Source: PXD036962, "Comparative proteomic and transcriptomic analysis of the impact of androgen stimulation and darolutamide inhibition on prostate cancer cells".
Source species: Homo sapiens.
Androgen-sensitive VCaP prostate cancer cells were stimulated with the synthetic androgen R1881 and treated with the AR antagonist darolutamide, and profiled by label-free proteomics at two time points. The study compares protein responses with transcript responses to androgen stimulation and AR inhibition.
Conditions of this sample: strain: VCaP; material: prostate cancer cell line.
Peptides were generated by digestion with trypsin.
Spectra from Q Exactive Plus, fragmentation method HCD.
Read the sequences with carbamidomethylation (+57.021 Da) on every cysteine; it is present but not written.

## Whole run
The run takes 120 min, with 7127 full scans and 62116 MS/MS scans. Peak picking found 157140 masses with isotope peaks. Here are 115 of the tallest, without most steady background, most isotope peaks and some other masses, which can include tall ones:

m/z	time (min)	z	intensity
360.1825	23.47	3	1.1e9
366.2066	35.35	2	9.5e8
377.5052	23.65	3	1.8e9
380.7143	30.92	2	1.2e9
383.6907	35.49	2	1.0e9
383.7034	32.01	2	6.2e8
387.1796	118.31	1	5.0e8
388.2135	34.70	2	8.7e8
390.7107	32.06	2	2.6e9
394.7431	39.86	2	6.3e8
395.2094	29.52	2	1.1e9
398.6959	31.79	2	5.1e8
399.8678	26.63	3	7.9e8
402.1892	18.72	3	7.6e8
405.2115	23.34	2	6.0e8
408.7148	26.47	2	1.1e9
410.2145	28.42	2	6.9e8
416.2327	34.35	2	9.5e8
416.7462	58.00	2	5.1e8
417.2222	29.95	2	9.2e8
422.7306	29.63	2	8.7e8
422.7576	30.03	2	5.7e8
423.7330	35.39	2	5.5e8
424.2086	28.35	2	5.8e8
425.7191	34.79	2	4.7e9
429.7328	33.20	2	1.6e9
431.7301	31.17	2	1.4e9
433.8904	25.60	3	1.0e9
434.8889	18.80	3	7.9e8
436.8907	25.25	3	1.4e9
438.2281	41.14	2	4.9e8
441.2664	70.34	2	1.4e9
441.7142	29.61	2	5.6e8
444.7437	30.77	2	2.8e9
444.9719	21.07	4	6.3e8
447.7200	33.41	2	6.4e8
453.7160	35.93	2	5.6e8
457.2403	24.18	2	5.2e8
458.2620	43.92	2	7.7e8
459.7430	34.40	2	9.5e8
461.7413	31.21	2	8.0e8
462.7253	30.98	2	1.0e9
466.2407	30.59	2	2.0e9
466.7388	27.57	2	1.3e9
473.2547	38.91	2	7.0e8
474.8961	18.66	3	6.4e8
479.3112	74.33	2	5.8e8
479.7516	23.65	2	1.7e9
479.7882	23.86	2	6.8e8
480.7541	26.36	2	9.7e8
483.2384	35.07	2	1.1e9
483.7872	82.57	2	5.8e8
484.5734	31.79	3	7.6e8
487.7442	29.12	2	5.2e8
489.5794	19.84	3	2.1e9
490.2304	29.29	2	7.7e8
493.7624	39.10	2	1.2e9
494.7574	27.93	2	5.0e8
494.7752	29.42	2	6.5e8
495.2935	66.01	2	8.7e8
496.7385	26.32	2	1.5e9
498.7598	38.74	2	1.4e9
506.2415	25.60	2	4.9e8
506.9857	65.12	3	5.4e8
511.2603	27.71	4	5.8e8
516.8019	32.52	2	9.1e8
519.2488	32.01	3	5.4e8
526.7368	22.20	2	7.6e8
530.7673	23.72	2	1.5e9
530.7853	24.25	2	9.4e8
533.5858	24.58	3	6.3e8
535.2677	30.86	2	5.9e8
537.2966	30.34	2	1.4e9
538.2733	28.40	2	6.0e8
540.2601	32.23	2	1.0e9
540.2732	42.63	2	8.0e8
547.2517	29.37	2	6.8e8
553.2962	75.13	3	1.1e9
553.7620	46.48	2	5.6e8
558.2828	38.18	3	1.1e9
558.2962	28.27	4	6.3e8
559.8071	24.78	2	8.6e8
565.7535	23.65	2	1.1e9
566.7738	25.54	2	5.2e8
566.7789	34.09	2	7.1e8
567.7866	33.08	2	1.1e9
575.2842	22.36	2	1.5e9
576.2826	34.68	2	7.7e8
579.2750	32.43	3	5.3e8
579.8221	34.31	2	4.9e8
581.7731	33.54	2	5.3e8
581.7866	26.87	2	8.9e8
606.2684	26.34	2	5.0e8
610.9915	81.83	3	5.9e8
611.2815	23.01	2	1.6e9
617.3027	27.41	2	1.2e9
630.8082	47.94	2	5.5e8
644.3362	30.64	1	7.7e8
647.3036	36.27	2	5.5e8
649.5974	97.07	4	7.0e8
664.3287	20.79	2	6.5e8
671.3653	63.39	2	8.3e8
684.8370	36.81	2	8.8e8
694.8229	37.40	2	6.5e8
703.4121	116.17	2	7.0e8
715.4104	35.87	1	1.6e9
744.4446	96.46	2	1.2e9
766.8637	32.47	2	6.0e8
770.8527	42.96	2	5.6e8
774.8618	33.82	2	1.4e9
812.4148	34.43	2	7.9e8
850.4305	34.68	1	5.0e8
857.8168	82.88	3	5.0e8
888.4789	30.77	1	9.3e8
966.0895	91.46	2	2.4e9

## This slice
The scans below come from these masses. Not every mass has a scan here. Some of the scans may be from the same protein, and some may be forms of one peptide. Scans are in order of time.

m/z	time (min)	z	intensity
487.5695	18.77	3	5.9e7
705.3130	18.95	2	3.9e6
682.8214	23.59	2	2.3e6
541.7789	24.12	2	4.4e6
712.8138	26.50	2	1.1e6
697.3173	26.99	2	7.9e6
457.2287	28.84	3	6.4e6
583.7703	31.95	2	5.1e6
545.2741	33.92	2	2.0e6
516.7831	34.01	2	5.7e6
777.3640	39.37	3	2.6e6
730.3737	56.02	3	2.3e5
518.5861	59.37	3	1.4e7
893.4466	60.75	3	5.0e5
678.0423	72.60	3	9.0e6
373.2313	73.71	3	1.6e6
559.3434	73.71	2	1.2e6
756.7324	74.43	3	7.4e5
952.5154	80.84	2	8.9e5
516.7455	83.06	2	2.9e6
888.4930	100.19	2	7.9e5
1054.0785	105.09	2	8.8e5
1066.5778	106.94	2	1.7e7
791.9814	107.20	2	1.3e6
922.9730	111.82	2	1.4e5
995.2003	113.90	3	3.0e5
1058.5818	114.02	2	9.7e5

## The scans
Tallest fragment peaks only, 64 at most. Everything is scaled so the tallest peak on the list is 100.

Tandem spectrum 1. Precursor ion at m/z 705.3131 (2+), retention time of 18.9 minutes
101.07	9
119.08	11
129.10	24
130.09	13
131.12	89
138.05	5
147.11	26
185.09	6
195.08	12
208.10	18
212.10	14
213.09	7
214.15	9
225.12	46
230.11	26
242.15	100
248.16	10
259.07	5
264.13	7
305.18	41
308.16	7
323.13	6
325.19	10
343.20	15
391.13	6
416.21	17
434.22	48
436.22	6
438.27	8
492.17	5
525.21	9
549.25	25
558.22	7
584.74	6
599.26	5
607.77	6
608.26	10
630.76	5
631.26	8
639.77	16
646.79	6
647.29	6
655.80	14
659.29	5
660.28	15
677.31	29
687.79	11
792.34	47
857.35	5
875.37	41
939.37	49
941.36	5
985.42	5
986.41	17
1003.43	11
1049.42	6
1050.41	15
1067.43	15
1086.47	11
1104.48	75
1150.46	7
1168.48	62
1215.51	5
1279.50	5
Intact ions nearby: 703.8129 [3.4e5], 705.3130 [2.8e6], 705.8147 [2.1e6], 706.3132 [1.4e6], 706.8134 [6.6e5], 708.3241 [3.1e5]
Top candidate: LQTQM(ox)DQDEGTK (99%)
Fragment matches: Q immonium = 101.07, y1-H2O+ = 129.10, y1-NH3+ = 130.09, y1+ = 147.11, internal-QT-H2O = 212.10, a2+ = 214.15, b2-NH3+ = 225.12, internal-QT = 230.11, b2+ = 242.15, y2+ = 248.16, y3+ = 305.18, b3-H2O+ = 325.19, b3+ = 343.20, internal-QM(ox)D = 391.13, y4-H2O+ = 416.21, y4+ = 434.22, internal-TQM(ox)D = 492.17, y9-H2O++ = 525.21, y5+ = 549.25, y10++ = 584.74, y11-H2O++ = 639.77, y6-H2O+ = 659.29, y6-NH3+ = 660.28, y6+ = 677.31, y7+ = 792.34, y8-CH4SO+ = 875.37, y8+ = 939.37, y9-CH4SO+ = 1003.43, y9-H2O+ = 1049.42, y9-NH3+ = 1050.41, y9+ = 1067.43, y10-CH4SO+ = 1104.48, y10-H2O+ = 1150.46, y10+ = 1168.48, y11-NH3+ = 1279.50

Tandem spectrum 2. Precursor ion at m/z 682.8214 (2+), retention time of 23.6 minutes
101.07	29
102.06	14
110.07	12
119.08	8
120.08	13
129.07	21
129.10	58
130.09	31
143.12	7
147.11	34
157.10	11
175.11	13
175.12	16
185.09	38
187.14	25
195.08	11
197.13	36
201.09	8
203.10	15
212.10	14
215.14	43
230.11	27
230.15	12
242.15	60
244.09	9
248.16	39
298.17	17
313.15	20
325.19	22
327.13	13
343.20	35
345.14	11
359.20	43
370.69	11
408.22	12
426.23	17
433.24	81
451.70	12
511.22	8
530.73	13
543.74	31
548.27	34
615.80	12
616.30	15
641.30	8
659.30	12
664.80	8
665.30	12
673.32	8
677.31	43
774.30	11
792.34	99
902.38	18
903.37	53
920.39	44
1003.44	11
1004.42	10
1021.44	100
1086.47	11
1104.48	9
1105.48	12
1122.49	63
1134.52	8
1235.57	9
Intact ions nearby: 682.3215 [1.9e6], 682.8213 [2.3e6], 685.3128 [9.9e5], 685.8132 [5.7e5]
Top candidate: QTDQGSM(ox)QIPSR isolated at M+1 (65%)
Fragment matches: a1+ = 101.07, y1+ = 175.12, b2-H2O+ = 212.10, b2+ = 230.11, b3-H2O+ = 327.13, b3+ = 345.14, y3+ = 359.20, y10+ = 1134.52, y11+ = 1235.57

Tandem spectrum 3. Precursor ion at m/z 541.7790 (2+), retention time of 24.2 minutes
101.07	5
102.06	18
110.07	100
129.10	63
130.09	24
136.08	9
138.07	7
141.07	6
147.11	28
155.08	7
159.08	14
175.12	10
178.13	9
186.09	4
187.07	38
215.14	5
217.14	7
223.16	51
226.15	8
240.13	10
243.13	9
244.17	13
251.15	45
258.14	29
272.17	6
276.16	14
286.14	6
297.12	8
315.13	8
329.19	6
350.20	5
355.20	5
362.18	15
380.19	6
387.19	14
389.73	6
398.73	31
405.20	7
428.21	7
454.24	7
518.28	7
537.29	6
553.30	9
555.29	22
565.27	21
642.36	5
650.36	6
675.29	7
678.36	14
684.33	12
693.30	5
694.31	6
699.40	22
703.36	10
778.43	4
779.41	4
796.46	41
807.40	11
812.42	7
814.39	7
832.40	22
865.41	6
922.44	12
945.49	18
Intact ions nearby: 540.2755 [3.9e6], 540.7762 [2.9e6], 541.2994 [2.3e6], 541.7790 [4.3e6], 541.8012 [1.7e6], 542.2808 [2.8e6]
Top candidate: HLEGQLEEK (99%)
Fragment matches: Q immonium = 101.07, E immonium = 102.06, H immonium = 110.07, y1-H2O+ = 129.10, y1-NH3+ = 130.09, y1+ = 147.11, internal-EG-CO = 159.08, internal-GQ = 186.09, internal-EG = 187.07, internal-LE-CO = 215.14, a2+ = 223.16, internal-LE = 243.13, b2+ = 251.15, y2-H2O+ = 258.14, y2+ = 276.16, internal-EGQ-H2O = 297.12, internal-EGQ = 315.13, b3-H2O+ = 362.18, b3+ = 380.19, y3-H2O+ = 387.19, y3+ = 405.20, internal-LEGQ = 428.21, y4+ = 518.28, b5+ = 565.27, a6+ = 650.36, b6+ = 678.36, y6+ = 703.36, a7+ = 779.41, b7+ = 807.40, y7-H2O+ = 814.39, y7+ = 832.40, y8+ = 945.49

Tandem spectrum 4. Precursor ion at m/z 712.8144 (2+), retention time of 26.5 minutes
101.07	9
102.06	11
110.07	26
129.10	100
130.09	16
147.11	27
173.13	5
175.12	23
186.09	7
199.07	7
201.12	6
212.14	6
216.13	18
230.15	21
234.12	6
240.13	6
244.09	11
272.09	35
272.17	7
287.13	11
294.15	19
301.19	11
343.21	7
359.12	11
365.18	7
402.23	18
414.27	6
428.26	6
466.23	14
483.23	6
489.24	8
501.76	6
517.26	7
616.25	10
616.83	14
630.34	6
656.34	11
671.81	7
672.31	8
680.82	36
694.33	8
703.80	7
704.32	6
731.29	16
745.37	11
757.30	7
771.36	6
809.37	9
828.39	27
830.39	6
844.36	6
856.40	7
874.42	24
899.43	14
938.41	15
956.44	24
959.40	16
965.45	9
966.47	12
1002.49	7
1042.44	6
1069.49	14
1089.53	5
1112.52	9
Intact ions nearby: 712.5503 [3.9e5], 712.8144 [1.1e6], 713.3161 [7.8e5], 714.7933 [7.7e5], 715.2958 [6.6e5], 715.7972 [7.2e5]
Top candidate: (fo)-GDASKEDIDTAM(ox)K (85%)
Fragment matches: E immonium = 102.06, y1-H2O+ = 129.10, y1-NH3+ = 130.09, y1+ = 147.11, y2-CH4SO+ = 230.15, a3+ = 244.09, b3+ = 272.09, y2+ = 294.15, y3-CH4SO+ = 301.19, b4+ = 359.12, y3+ = 365.18, y4-CH4SO+ = 402.23, y4+ = 466.23, y5-CH4SO+ = 517.26, b6+ = 616.25, y6-CH4SO+ = 630.34, parent-CH4SO++ = 680.82, parent-H2O++ = 703.80, b7+ = 731.29, y7-CH4SO+ = 745.37, y7+ = 809.37, b8+ = 844.36, y8-CH4SO+ = 874.42, y8+ = 938.41, b9+ = 959.40, b10-H2O+ = 1042.44

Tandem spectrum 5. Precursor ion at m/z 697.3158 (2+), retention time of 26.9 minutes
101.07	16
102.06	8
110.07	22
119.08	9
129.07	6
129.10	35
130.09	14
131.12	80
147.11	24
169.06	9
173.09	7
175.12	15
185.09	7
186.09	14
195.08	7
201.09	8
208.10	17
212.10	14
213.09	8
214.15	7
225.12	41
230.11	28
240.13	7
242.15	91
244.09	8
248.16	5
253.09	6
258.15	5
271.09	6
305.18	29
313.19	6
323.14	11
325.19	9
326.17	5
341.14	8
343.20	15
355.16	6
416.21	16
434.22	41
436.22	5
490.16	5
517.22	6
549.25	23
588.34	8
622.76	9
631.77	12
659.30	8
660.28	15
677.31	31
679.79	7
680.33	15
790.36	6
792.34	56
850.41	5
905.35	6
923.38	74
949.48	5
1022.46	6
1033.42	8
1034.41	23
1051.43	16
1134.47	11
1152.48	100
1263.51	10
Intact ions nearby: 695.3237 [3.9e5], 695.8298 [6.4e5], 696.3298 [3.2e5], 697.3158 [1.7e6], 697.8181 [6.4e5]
Relative to scan 1, the neutral mass is about 15.99 Da lighter. The peaks in common include that scan's b3+, y1+, y2+, y3+, y4+, y5+, y6+ and y7+. Shifted by that mass: scan 1's y8+ to 923.38, y9+ to 1051.43, y10+ to 1152.48.
Top candidate: LQTQMDQDEGTK (99%)
Fragment matches: Q immonium = 101.07, E immonium = 102.06, y1-H2O+ = 129.10, y1-NH3+ = 130.09, y1+ = 147.11, internal-QT-H2O = 212.10, a2+ = 214.15, b2-NH3+ = 225.12, internal-QT = 230.11, b2+ = 242.15, internal-DQ = 244.09, y2+ = 248.16, y3+ = 305.18, b3-H2O+ = 325.19, b3-NH3+ = 326.17, b3+ = 343.20, y4-H2O+ = 416.21, y4+ = 434.22, internal-MDQD = 490.16, y9-H2O++ = 517.22, y5+ = 549.25, y11-H2O++ = 631.77, y6-H2O+ = 659.30, y6-NH3+ = 660.28, y6+ = 677.31, y7+ = 792.34, y8+ = 923.38, y9-H2O+ = 1033.42, y9-NH3+ = 1034.41, y9+ = 1051.43, y10-H2O+ = 1134.47, y10+ = 1152.48, y11-NH3+ = 1263.51

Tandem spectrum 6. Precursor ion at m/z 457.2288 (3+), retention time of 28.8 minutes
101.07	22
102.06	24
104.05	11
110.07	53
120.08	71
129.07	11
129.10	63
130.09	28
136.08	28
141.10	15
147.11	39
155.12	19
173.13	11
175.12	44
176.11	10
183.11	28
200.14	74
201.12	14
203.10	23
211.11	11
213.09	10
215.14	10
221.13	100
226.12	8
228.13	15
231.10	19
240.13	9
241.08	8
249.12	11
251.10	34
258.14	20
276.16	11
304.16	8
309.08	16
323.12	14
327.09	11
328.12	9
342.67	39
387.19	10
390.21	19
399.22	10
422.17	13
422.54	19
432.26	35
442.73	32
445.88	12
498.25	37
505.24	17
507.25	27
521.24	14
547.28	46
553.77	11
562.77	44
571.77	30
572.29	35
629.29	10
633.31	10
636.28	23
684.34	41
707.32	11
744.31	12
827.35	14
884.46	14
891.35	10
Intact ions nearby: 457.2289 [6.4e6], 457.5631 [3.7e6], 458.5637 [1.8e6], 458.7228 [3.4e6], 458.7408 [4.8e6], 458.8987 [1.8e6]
Top candidate: NLEESLHDKER (99%)
Fragment matches: E immonium = 102.06, H immonium = 110.07, y1+ = 175.12, a2+ = 200.14, b2-NH3+ = 211.11, b2+ = 228.13, y2+ = 304.16, y5++ = 342.67, y6-H2O++ = 390.21, y6++ = 399.22, y3+ = 432.26, y7++ = 442.73, y8-H2O++ = 498.25, y8++ = 507.25, y4+ = 547.28, y9-H2O++ = 562.77, y9++ = 571.77, y5+ = 684.34, y7+ = 884.46

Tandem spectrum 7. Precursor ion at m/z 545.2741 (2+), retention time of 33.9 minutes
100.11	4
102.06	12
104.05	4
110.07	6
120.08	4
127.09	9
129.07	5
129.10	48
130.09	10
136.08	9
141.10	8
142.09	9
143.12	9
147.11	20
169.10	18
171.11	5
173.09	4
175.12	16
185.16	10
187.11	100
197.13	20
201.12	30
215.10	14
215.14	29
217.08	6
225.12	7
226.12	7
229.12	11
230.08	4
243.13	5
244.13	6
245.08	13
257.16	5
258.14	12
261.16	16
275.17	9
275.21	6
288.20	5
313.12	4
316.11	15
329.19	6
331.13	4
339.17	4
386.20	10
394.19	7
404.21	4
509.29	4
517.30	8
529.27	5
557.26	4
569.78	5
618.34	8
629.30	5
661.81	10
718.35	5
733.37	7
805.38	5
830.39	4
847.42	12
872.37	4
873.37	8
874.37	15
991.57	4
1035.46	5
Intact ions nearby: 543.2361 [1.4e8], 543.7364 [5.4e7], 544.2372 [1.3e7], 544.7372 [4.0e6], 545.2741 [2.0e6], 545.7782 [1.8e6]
Top candidate: ELNDTLEQK (99%)
Fragment matches: a1+ = 102.06, y1-H2O+ = 129.10, y1-NH3+ = 130.09, y1+ = 147.11, a2+ = 215.14, b2-H2O+ = 225.12, b2+ = 243.13, y2-H2O+ = 257.16, y2-NH3+ = 258.14, y2+ = 275.17, b3-H2O+ = 339.17, y3-H2O+ = 386.20, y3+ = 404.21, y4+ = 517.30, y5+ = 618.34, y6+ = 733.37, y7-NH3+ = 830.39, y7+ = 847.42

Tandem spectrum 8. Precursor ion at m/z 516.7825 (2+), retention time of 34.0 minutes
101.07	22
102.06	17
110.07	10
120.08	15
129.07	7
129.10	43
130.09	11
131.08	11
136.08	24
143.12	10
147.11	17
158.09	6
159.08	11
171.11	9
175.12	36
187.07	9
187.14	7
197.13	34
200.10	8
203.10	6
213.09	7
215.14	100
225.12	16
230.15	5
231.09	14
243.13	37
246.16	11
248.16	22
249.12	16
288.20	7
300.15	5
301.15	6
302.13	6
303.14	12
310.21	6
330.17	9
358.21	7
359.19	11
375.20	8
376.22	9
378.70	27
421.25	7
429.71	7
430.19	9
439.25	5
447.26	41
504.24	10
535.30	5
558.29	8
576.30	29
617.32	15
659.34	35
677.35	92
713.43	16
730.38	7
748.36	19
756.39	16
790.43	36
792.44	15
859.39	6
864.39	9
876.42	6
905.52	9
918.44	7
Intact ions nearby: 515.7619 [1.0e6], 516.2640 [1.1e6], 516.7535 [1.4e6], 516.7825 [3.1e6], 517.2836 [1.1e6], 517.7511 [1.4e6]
Top candidate: ELITEAQTK (99%)
Fragment matches: Q immonium = 101.07, a1+ = 102.06, y1-H2O+ = 129.10, y1-NH3+ = 130.09, y1+ = 147.11, internal-AQ = 200.10, a2+ = 215.14, b2-H2O+ = 225.12, y2-H2O+ = 230.15, b2+ = 243.13, y2+ = 248.16, internal-AQT = 301.15, internal-TEA = 302.13, y6-H2O++ = 330.17, y3-H2O+ = 358.21, y3-NH3+ = 359.19, y3+ = 376.22, b4-H2O+ = 439.25, y4+ = 447.26, y5-H2O+ = 558.29, y5+ = 576.30, y6-H2O+ = 659.34, y6+ = 677.35, y7+ = 790.43

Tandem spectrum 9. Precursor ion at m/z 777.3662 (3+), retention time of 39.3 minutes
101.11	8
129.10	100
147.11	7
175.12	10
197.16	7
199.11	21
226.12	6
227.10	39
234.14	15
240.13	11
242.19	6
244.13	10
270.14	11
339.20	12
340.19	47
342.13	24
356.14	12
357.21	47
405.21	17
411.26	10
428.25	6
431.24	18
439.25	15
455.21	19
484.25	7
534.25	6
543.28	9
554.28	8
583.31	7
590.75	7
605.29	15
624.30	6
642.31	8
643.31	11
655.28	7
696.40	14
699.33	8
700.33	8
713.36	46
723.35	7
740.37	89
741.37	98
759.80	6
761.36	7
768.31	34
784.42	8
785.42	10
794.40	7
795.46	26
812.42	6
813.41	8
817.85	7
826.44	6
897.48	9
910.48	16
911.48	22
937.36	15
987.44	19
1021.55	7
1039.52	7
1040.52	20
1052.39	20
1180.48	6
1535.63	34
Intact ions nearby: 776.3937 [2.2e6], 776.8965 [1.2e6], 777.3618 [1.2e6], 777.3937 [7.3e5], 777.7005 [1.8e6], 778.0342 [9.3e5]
Top candidate: KLDPEIVPEEKDCGDAEGNSK (99%)
Fragment matches: a1+ = 101.11, y1-H2O+ = 129.10, y1+ = 147.11, y2+ = 234.14, b2+ = 242.19, b3-H2O+ = 339.20, b3-NH3+ = 340.19, internal-DPE = 342.13, internal-PEE = 356.14, b3+ = 357.21, y4+ = 405.21, internal-PEIV = 439.25, internal-LDPE = 455.21, y5+ = 534.25, b5+ = 583.31, y11++ = 590.75, y6+ = 605.29, y12++ = 655.28, b6+ = 696.40, y14-NH3++ = 759.80, y14++ = 768.31, b7+ = 795.46, y15++ = 817.85, y9+ = 937.36, y18++ = 987.44, b9+ = 1021.55, y10+ = 1052.39, y11+ = 1180.48, y14+ = 1535.63

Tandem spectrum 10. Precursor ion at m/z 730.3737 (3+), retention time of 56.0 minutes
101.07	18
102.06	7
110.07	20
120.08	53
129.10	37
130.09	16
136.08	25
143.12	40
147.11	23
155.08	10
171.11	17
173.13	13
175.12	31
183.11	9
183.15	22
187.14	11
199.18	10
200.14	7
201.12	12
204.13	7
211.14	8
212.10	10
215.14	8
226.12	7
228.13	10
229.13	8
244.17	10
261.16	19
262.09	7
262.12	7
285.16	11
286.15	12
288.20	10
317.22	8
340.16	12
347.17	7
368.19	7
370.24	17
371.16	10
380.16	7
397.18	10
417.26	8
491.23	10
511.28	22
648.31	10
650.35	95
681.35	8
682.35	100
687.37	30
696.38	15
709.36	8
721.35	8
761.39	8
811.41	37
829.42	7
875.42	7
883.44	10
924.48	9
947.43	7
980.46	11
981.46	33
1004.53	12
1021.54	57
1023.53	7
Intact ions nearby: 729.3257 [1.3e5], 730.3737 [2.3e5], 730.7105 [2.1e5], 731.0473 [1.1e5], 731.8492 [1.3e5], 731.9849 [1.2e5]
Top candidate: GLGGIGM(ox)GLGPGGQPIDANHLNK (99%)
Fragment matches: Q immonium = 101.07, H immonium = 110.07, y1-H2O+ = 129.10, y1-NH3+ = 130.09, a2+ = 143.12, y1+ = 147.11, b2+ = 171.11, a3+ = 200.14, internal-GPG = 212.10, b3+ = 228.13, y2+ = 261.16, internal-GM(ox)G = 262.09, b4+ = 285.16, internal-PGGQ = 340.16, y9++ = 511.28, internal-PIDANH = 648.31, y6+ = 696.38, y14++ = 709.36, y7+ = 811.41, b10+ = 829.42, y9-NH3+ = 1004.53, y9+ = 1021.54

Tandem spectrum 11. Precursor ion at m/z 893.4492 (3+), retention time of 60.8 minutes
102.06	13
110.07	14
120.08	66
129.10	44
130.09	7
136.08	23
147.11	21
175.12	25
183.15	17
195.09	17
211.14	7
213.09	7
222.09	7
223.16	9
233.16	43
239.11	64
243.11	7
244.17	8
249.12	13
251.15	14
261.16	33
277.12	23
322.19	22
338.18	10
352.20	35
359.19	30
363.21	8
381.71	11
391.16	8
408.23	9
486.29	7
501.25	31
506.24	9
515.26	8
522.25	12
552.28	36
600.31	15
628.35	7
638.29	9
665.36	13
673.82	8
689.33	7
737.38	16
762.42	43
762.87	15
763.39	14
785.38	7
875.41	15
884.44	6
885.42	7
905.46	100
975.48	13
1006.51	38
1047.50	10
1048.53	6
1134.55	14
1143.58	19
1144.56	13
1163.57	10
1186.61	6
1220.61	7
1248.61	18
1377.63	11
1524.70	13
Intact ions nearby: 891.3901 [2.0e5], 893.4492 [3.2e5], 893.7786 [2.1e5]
Top candidate: THIYIQTDITGYKPAPGDLAYPDK isolated at M+1 (40%); else THIYIQ(deam)TDITGYKPAPGDLAYPDK (10%)
Fragment matches for the first candidate: H immonium = 110.07, y1-H2O+ = 129.10, y1-NH3+ = 130.09, Y immonium = 136.08, y1+ = 147.11, b2+ = 239.11, b3+ = 352.20, y3+ = 359.19, b4+ = 515.26, y4+ = 522.25, b5+ = 628.35, y14-H2O++ = 737.38, y9+ = 975.48, y11+ = 1143.58, y21++ = 1163.57, b10+ = 1186.61

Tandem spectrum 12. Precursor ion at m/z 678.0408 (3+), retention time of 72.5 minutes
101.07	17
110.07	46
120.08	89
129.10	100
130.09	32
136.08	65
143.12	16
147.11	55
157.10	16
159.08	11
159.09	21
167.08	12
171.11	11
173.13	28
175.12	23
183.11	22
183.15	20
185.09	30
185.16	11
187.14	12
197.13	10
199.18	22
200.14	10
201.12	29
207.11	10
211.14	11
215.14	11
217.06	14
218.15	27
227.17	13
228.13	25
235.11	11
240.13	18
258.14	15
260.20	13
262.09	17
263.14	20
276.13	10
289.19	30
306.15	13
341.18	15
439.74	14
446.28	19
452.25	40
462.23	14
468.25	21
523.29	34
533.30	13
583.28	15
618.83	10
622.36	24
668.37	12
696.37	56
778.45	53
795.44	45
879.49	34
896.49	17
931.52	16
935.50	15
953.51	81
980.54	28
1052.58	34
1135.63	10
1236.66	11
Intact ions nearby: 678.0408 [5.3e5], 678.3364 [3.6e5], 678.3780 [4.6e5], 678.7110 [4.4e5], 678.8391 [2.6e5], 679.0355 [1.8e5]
Top candidate: KGFSYLVTGVTTVGVAYAAK (99%)
Fragment matches: F immonium = 120.08, y1-H2O+ = 129.10, y1-NH3+ = 130.09, Y immonium = 136.08, internal-VA-CO = 143.12, y1+ = 147.11, internal-GV = 157.10, internal-TG = 159.08, internal-VA = 171.11, y2-H2O+ = 200.14, y2-NH3+ = 201.12, internal-FS-CO = 207.11, y2+ = 218.15, internal-GVA = 228.13, internal-FS = 235.11, internal-VTG-H2O = 240.13, internal-VTG = 258.14, y3+ = 289.19, internal-AYA = 306.15, b8-H2O++ = 439.74, y4+ = 452.25, b9-H2O++ = 468.25, y5+ = 523.29, b5+ = 583.28, b12-H2O++ = 618.83, y6+ = 622.36, b13-H2O++ = 668.37, b6+ = 696.37, y8+ = 778.45, b7+ = 795.44, y9+ = 879.49, b8+ = 896.49, b9-H2O+ = 935.50, b9+ = 953.51, y10+ = 980.54, b10+ = 1052.58, b12-H2O+ = 1236.66

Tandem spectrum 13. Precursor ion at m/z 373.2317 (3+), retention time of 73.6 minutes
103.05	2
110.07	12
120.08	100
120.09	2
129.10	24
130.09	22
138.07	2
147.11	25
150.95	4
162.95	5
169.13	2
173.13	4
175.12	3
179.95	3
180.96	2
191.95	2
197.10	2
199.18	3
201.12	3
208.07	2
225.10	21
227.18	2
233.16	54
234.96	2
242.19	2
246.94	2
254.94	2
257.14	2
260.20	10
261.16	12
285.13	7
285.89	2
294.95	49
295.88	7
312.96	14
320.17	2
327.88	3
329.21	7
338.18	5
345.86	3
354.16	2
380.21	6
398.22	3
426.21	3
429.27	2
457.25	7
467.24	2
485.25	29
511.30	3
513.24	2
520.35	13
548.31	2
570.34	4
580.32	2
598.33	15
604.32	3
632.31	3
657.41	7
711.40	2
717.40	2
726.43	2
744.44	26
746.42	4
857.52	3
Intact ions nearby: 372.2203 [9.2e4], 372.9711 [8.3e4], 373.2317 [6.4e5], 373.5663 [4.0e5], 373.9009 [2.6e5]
Top candidate: LFISHFLLK (99%)
Fragment matches: H immonium = 110.07, F immonium = 120.08, y1-H2O+ = 129.10, y1-NH3+ = 130.09, y1+ = 147.11, internal-IS-CO = 173.13, internal-SH-CO = 197.10, internal-LL-CO = 199.18, internal-IS = 201.12, internal-SH = 225.10, internal-LL = 227.18, a2+ = 233.16, y2-H2O+ = 242.19, internal-HF-CO = 257.14, y2+ = 260.20, b2+ = 261.16, internal-HF = 285.13, internal-ISH-H2O = 320.17, y5++ = 329.21, internal-ISH = 338.18, internal-HFL = 398.22, y7++ = 429.27, internal-FISH = 485.25, internal-HFLL = 511.30, y4+ = 520.35, a5+ = 570.34, b5-H2O+ = 580.32, b5+ = 598.33, y5+ = 657.41, y6-H2O+ = 726.43, y6+ = 744.44, y7+ = 857.52

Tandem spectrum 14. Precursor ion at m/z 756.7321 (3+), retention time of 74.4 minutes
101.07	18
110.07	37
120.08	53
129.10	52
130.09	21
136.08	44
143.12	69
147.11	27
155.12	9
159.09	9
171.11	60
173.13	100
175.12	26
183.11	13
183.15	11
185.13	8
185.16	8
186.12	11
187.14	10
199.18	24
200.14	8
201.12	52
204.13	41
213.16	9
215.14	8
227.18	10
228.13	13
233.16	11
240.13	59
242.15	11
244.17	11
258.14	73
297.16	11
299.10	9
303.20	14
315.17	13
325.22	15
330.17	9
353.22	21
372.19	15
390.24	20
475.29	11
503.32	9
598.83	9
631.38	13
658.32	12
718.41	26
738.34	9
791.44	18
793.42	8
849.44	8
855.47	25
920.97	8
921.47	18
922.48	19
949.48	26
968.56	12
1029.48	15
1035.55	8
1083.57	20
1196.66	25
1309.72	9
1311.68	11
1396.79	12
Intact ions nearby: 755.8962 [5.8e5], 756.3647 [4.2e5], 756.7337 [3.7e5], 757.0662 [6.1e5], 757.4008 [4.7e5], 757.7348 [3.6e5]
Top candidate: GLSLGGSDGGASILDLHSGALSVGK (99%)
Fragment matches: H immonium = 110.07, y1-H2O+ = 129.10, y1-NH3+ = 130.09, a2+ = 143.12, y1+ = 147.11, b2+ = 171.11, internal-LS-CO = 173.13, internal-LS-H2O = 183.11, internal-AL = 185.13, y2-H2O+ = 186.12, internal-IL-CO = 199.18, internal-LS = 201.12, y2+ = 204.13, internal-IL = 227.18, internal-LGG = 228.13, b3-H2O+ = 240.13, internal-GAL = 242.15, b3+ = 258.14, y3+ = 303.20, internal-SLGG = 315.17, b4-H2O+ = 353.22, y4+ = 390.24, y5+ = 503.32, y12++ = 598.83, y7+ = 631.38, y8+ = 718.41, y17++ = 791.44, y9+ = 855.47, y20++ = 920.97, y20++ M+1 = 921.47, y21++ = 949.48, y10+ = 968.56, y11+ = 1083.57, y12+ = 1196.66, y13+ = 1309.72, y14+ = 1396.79

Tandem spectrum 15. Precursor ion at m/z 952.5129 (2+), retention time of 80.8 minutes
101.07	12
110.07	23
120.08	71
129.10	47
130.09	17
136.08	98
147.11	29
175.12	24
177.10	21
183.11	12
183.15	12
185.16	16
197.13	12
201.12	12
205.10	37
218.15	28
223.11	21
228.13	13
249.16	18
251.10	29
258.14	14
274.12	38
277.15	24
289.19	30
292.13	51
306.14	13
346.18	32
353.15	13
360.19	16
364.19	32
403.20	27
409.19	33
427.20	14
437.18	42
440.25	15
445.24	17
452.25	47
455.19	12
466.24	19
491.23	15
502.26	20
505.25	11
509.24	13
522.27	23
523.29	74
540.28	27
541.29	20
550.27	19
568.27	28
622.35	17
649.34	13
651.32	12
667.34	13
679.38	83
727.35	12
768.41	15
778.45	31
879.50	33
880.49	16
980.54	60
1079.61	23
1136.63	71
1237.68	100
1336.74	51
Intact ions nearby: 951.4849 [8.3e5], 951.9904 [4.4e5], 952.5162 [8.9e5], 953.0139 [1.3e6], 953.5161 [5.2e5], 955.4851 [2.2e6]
Relative to scan 12, the neutral mass is about 128.09 Da lighter. Shared peaks include scan 12's y2+, y3+, y4+, y5+, y6+, y8+, y9+ and y10+. Shifted by that mass: scan 12's b5+ to 455.19 (b4+ here), b6+ to 568.27 (b5+ here), b7+ to 667.34 (b6+ here).
Top candidate: GFSYLVTGVTTVGVAYAAK (99%)
Fragment matches: F immonium = 120.08, y1-H2O+ = 129.10, y1-NH3+ = 130.09, Y immonium = 136.08, y1+ = 147.11, a2+ = 177.10, y2-NH3+ = 201.12, b2+ = 205.10, y2+ = 218.15, internal-SY-CO = 223.11, internal-GVA = 228.13, internal-YL-CO = 249.16, internal-SY = 251.10, internal-VTG = 258.14, b3-H2O+ = 274.12, internal-YL = 277.15, y3+ = 289.19, b3+ = 292.13, internal-AYA = 306.14, internal-SYL-H2O = 346.18, internal-SYL = 364.19, a4+ = 427.20, b4-H2O+ = 437.18, y9++ = 440.25, y4+ = 452.25, b4+ = 455.19, y5+ = 523.29, a5+ = 540.28, b5-H2O+ = 550.27, b5+ = 568.27, y6+ = 622.35, b6-H2O+ = 649.34, b6+ = 667.34, y7+ = 679.38, y8+ = 778.45, y9+ = 879.50, y10+ = 980.54, y11+ = 1079.61, y12+ = 1136.63, y13+ = 1237.68, y14+ = 1336.74

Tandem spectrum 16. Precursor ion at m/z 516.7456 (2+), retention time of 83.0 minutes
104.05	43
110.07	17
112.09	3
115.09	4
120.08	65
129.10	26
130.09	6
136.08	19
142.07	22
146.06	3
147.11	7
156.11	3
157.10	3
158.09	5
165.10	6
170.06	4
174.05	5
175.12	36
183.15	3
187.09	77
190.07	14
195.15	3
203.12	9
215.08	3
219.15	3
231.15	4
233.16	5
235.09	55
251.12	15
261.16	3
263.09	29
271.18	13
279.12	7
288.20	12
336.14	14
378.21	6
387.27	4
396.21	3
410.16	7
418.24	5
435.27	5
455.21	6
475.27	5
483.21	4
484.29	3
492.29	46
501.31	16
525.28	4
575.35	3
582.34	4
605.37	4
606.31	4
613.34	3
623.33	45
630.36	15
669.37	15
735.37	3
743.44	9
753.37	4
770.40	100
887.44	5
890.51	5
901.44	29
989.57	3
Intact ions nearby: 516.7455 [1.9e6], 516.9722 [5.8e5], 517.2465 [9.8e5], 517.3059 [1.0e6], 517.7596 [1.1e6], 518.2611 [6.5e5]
Top candidate: MMFMGFIR (99%)
Fragment matches: M immonium = 104.05, R-NH3 immonium = 112.09, F immonium = 120.08, y1-NH3+ = 158.09, y1+ = 175.12, internal-FI-CO = 233.16, a2+ = 235.09, internal-MF-CO = 251.12, internal-FI = 261.16, b2+ = 263.09, y2-NH3+ = 271.18, internal-MF = 279.12, y2+ = 288.20, internal-FMG = 336.14, b3+ = 410.16, y3-NH3+ = 418.24, y3+ = 435.27, y4-NH3+ = 475.27, internal-FMGF = 483.21, y4+ = 492.29, y5-NH3+ = 606.31, y5+ = 623.33, y6-NH3+ = 753.37, y6+ = 770.40, y7+ = 901.44

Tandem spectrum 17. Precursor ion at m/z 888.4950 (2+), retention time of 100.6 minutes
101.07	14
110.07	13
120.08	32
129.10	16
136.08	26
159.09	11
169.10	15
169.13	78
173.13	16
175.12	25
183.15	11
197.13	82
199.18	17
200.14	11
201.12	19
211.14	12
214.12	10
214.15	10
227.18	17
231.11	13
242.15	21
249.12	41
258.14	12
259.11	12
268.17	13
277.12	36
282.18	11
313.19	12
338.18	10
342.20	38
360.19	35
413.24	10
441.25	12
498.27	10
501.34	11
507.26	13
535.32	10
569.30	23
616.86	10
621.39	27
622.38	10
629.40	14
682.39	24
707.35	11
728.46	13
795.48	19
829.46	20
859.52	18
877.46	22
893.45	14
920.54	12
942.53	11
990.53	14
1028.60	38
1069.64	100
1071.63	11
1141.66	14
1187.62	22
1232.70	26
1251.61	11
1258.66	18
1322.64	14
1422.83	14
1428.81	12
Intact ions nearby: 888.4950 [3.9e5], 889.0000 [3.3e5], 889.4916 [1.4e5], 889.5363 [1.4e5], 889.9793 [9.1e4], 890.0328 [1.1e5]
Top candidate: EFAPVYPIMVQLLQK (99%)
Fragment matches: Q immonium = 101.07, F immonium = 120.08, y1-H2O+ = 129.10, Y immonium = 136.08, a2+ = 249.12, y2-NH3+ = 258.14, b2-H2O+ = 259.11, internal-APV = 268.17, b2+ = 277.12, internal-PVY = 360.19, internal-PIMV = 441.25, y4+ = 501.34, y9++ = 535.32, y10++ = 616.86, y5+ = 629.40, internal-PIMVQL = 682.39, b6+ = 707.35, y6+ = 728.46, y7+ = 859.52, y9+ = 1069.64, y10+ = 1232.70

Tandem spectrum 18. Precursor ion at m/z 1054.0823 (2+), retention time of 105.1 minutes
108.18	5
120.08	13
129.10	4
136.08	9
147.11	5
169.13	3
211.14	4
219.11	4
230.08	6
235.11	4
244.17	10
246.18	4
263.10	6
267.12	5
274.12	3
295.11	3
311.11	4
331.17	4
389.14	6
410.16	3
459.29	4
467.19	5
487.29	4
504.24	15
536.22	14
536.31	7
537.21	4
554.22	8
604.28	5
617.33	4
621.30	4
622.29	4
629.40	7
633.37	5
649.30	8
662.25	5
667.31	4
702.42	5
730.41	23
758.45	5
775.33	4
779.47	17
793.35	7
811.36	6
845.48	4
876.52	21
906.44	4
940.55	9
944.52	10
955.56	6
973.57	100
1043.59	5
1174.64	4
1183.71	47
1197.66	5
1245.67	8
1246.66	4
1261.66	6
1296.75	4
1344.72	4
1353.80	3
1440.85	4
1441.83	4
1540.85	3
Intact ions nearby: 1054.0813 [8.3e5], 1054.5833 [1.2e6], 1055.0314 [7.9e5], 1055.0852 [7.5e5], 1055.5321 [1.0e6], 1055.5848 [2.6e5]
Top candidate: DFFGSISGIPLPPPPDLLPK (99%)
Fragment matches: F immonium = 120.08, y1-H2O+ = 129.10, y1+ = 147.11, internal-IP = 211.14, a2+ = 235.11, y2+ = 244.17, b2+ = 263.10, b4+ = 467.19, internal-PPPPD = 504.24, b5-H2O+ = 536.22, internal-PPDLL = 536.31, b5+ = 554.22, internal-PPPPDL = 617.33, b6-H2O+ = 649.30, b6+ = 667.31, y7+ = 779.47, b8-H2O+ = 793.35, b8+ = 811.36, y8+ = 876.52, b9-H2O+ = 906.44, y9-H2O+ = 955.56, y9+ = 973.57, y11+ = 1183.71, y13+ = 1353.80, y14+ = 1440.85
Probable co-eluting peptide: YM(ox)NSGPVVAMVWEGLNVVK (2+), giving y2+ = 246.18, b2+ = 311.11, y4+ = 459.29, y6+ = 629.40, y8+ = 944.52, y9+ = 1043.59, y11+ = 1245.67, y14+ = 1540.85

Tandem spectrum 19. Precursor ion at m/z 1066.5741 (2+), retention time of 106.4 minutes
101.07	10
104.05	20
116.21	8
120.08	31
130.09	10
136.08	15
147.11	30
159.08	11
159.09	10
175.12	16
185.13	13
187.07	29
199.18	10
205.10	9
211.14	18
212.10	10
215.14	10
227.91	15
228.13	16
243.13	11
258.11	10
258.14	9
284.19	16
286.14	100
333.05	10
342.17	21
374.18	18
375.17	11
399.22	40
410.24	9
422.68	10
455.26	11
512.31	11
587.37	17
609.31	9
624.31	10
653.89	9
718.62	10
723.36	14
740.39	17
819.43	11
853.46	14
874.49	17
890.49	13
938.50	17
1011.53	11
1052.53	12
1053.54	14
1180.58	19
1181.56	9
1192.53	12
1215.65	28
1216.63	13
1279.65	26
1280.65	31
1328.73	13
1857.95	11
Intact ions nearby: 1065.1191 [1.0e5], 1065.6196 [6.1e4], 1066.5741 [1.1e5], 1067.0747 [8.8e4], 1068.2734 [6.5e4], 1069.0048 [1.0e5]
Top candidate: DAVLLNNIVQNFGM(ox)LDLVK (99%)
Fragment matches: Q immonium = 101.07, M immonium = 104.05, F immonium = 120.08, y1-NH3+ = 130.09, y1+ = 147.11, a2+ = 159.08, b2+ = 187.07, internal-LN = 228.13, a3+ = 258.14, internal-AVL = 284.19, b3+ = 286.14, internal-LNN = 342.17, b4+ = 399.22, b5+ = 512.31, y5+ = 587.37, b6-NH3+ = 609.31, b7-NH3+ = 723.36, b7+ = 740.39, b8+ = 853.46, y8+ = 938.50, y9+ = 1052.53, y9+ M+1 = 1053.54, y10+ = 1180.58, y11+ = 1279.65, y11+ M+1 = 1280.65

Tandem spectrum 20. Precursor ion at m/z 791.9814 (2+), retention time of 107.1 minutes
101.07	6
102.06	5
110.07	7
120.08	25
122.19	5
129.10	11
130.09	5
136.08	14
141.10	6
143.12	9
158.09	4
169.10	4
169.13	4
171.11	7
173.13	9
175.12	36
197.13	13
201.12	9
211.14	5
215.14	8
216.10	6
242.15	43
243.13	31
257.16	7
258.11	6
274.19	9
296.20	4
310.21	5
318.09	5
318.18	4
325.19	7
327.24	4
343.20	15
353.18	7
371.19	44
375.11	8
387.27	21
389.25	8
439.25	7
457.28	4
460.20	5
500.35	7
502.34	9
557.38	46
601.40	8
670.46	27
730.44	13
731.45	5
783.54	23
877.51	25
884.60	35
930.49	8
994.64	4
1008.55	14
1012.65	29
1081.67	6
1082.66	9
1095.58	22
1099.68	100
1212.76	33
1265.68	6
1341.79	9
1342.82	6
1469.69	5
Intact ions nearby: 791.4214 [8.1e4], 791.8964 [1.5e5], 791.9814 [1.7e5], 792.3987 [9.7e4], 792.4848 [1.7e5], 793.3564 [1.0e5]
Top candidate: GALEISQTLLGIIVR (99%)
Fragment matches: a2+ = 101.07, E immonium = 102.06, internal-LG-CO = 143.12, y1-NH3+ = 158.09, internal-LG = 171.11, internal-IS-CO = 173.13, y1+ = 175.12, internal-TL-H2O = 197.13, internal-IS = 201.12, internal-TL = 215.14, internal-SQ = 216.10, b3+ = 242.15, internal-LE = 243.13, y2-NH3+ = 257.16, y2+ = 274.19, a4+ = 343.20, b4-H2O+ = 353.18, b4+ = 371.19, y3+ = 387.27, y4+ = 500.35, y5+ = 557.38, y6+ = 670.46, y7+ = 783.54, y8+ = 884.60, y9-H2O+ = 994.64, y9+ = 1012.65, y10-H2O+ = 1081.67, y10-NH3+ = 1082.66, y10+ = 1099.68, y11+ = 1212.76, y12+ = 1341.79

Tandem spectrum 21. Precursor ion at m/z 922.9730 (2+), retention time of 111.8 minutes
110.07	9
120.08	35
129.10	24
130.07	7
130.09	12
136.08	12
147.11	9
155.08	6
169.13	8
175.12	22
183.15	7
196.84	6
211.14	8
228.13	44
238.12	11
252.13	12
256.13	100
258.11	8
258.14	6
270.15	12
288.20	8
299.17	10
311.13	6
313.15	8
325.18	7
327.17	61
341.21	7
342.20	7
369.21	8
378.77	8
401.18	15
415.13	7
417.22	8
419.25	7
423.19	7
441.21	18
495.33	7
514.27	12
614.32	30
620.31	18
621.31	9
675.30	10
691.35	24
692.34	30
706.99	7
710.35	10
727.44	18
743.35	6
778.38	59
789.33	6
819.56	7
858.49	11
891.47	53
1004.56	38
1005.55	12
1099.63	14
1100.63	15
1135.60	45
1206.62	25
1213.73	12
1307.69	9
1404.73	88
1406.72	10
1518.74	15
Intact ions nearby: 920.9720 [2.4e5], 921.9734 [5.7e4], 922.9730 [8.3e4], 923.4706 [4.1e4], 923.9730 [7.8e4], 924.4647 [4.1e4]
Top candidate: (fo)-NIANPTAMLLSASNMLR (85%)
Fragment matches: y1+ = 175.12, a2+ = 228.13, b2-H2O+ = 238.12, internal-PTA-H2O = 252.13, b2+ = 256.13, internal-PTA = 270.15, y2+ = 288.20, a3+ = 299.17, internal-NPT = 313.15, b3+ = 327.17, internal-PTAM = 401.18, internal-TAML = 417.22, y3+ = 419.25, b4-H2O+ = 423.19, b4+ = 441.21, internal-PTAML = 514.27, y5+ = 620.31, b6-H2O+ = 621.31, y6+ = 691.35, b7-H2O+ = 692.34, b7+ = 710.35, y7+ = 778.38, y8+ = 891.47, y9+ = 1004.56, y10+ = 1135.60, y11+ = 1206.62, y12+ = 1307.69, y13+ = 1404.73

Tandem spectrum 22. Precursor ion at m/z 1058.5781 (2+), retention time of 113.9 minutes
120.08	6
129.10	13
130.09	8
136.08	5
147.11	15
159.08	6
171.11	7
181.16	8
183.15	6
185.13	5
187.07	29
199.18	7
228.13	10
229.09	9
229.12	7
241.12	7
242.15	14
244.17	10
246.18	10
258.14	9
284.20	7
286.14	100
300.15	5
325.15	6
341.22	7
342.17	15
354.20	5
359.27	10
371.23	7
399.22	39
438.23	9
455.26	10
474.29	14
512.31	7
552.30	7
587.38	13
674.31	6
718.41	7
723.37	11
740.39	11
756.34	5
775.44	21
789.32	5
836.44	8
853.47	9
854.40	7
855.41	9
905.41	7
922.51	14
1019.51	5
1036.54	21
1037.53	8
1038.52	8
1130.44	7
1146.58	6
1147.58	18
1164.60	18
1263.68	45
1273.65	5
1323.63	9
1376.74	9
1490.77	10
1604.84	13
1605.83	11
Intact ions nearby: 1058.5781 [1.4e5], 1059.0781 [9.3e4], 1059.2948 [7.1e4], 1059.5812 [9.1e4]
Relative to scan 19, the neutral mass is about 15.99 Da lighter. Recurring here: scan 19's b2+, b3+, b4+, b5+, b7+, b8+, y1+ and y5+. Moved by the same mass: that scan's y8+ to 922.51, y9+ to 1036.54, y10+ to 1164.60, y11+ to 1263.68.
Top candidate: DAVLLNNIVQNFGMLDLVK (99%)
Fragment matches: F immonium = 120.08, y1-H2O+ = 129.10, y1-NH3+ = 130.09, y1+ = 147.11, a2+ = 159.08, internal-AV = 171.11, b2+ = 187.07, internal-LN = 228.13, internal-NN = 229.09, internal-LD = 229.12, y2+ = 246.18, a3+ = 258.14, internal-AVL = 284.20, b3+ = 286.14, internal-LLN = 341.22, y3+ = 359.27, a4+ = 371.23, b4+ = 399.22, internal-LLNN = 455.26, y4+ = 474.29, b5+ = 512.31, y5+ = 587.38, y6+ = 718.41, b7-NH3+ = 723.37, b7+ = 740.39, y7+ = 775.44, b8-NH3+ = 836.44, b8+ = 853.47, y8+ = 922.51, y9+ = 1036.54, y10-NH3+ = 1147.58, y10+ = 1164.60, y11+ = 1263.68, y14+ = 1604.84

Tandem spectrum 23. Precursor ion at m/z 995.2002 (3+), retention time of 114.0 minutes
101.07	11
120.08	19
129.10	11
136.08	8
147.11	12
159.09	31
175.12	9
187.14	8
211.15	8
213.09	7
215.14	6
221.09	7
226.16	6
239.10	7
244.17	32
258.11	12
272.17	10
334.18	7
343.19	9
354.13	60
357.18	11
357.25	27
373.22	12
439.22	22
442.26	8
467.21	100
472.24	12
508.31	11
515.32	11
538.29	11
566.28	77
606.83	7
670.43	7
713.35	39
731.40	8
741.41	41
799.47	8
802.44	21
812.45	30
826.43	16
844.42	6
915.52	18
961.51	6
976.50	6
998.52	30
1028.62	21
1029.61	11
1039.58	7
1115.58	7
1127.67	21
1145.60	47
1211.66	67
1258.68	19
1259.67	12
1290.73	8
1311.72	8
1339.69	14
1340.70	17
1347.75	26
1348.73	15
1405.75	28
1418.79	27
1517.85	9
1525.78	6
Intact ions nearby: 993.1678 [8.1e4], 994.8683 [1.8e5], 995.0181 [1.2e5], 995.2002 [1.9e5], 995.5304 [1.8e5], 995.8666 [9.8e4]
Top candidate: KALEPALSDISVDWFVPDTVEALLTPR isolated at M+1 (90%)
Fragment matches: F immonium = 120.08, W immonium = 159.09, y1+ = 175.12, y2+ = 272.17, y3+ = 373.22, b4+ = 442.26, y6+ = 670.43, y7+ = 799.47, y11+ = 1211.66, a13+ = 1311.72, b13+ = 1339.69, b13+ M+1 = 1340.70, b14+ = 1525.78

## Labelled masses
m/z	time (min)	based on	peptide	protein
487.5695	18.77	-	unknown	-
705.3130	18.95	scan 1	LQTQM(ox)DQDEGTK	COG3
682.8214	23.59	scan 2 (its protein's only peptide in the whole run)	QTDQGSM(ox)QIPSR isolated at M+1 (uncertain)	PDE4DIP (or a close relative), if the peptide is right (rests on one peptide)
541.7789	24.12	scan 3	HLEGQLEEK	PPFIA2
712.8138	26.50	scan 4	(fo)-GDASKEDIDTAM(ox)K	HADH
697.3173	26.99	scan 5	LQTQMDQDEGTK	COG3
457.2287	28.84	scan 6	NLEESLHDKER	PPFIA2
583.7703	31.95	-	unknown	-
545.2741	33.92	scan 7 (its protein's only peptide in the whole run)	ELNDTLEQK	TRIM59 (or a close relative) (rests on one peptide)
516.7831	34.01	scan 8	ELITEAQTK	NOM1
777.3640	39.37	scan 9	KLDPEIVPEEKDCGDAEGNSK	RNMT
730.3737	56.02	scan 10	GLGGIGM(ox)GLGPGGQPIDANHLNK	HNRNPM
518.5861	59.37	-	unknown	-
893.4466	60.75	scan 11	THIYIQTDITGYKPAPGDLAYPDK isolated at M+1 (only a guess)	COG3, if the peptide is right
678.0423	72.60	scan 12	KGFSYLVTGVTTVGVAYAAK	UQCRFS1P1 (or a close relative)
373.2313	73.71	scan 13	LFISHFLLK	NOM1
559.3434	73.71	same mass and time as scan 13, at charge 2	LFISHFLLK	NOM1
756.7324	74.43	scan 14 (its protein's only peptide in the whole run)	GLSLGGSDGGASILDLHSGALSVGK	OGFOD3 (rests on one peptide)
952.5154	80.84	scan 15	GFSYLVTGVTTVGVAYAAK	UQCRFS1P1 (or a close relative)
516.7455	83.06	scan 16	MMFMGFIR	PRXL2A
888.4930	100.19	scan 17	EFAPVYPIMVQLLQK	COG5
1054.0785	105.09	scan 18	DFFGSISGIPLPPPPDLLPK	GLB1L2
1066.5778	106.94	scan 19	DAVLLNNIVQNFGM(ox)LDLVK	GMEB2
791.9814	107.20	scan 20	GALEISQTLLGIIVR	WDR26
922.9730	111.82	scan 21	(fo)-NIANPTAMLLSASNMLR	IDH3B
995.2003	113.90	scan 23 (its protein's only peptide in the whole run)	KALEPALSDISVDWFVPDTVEALLTPR isolated at M+1	VWA5B2 (rests on one peptide)
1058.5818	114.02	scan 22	DAVLLNNIVQNFGMLDLVK	GMEB2

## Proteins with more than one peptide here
- Scans 3 and 6: 2 peptides of Liprin-alpha-2 (PPFIA2, O75334). These scans cover residues 436-444 and 507-517 of its 1257 residues.
- Scans 8 and 13: 2 peptides of Nucleolar MIF4G domain-containing protein 1 (NOM1, Q5C9Z4). These scans cover residues 523-531 and 819-827 of its 860 residues.
- Scans 12 and 15: 2 peptides of Putative cytochrome b-c1 complex subunit Rieske-like protein 1 (UQCRFS1P1, P0C7P4). These scans cover residues 120-139 of its 283 residues. Each could also come from a close relative.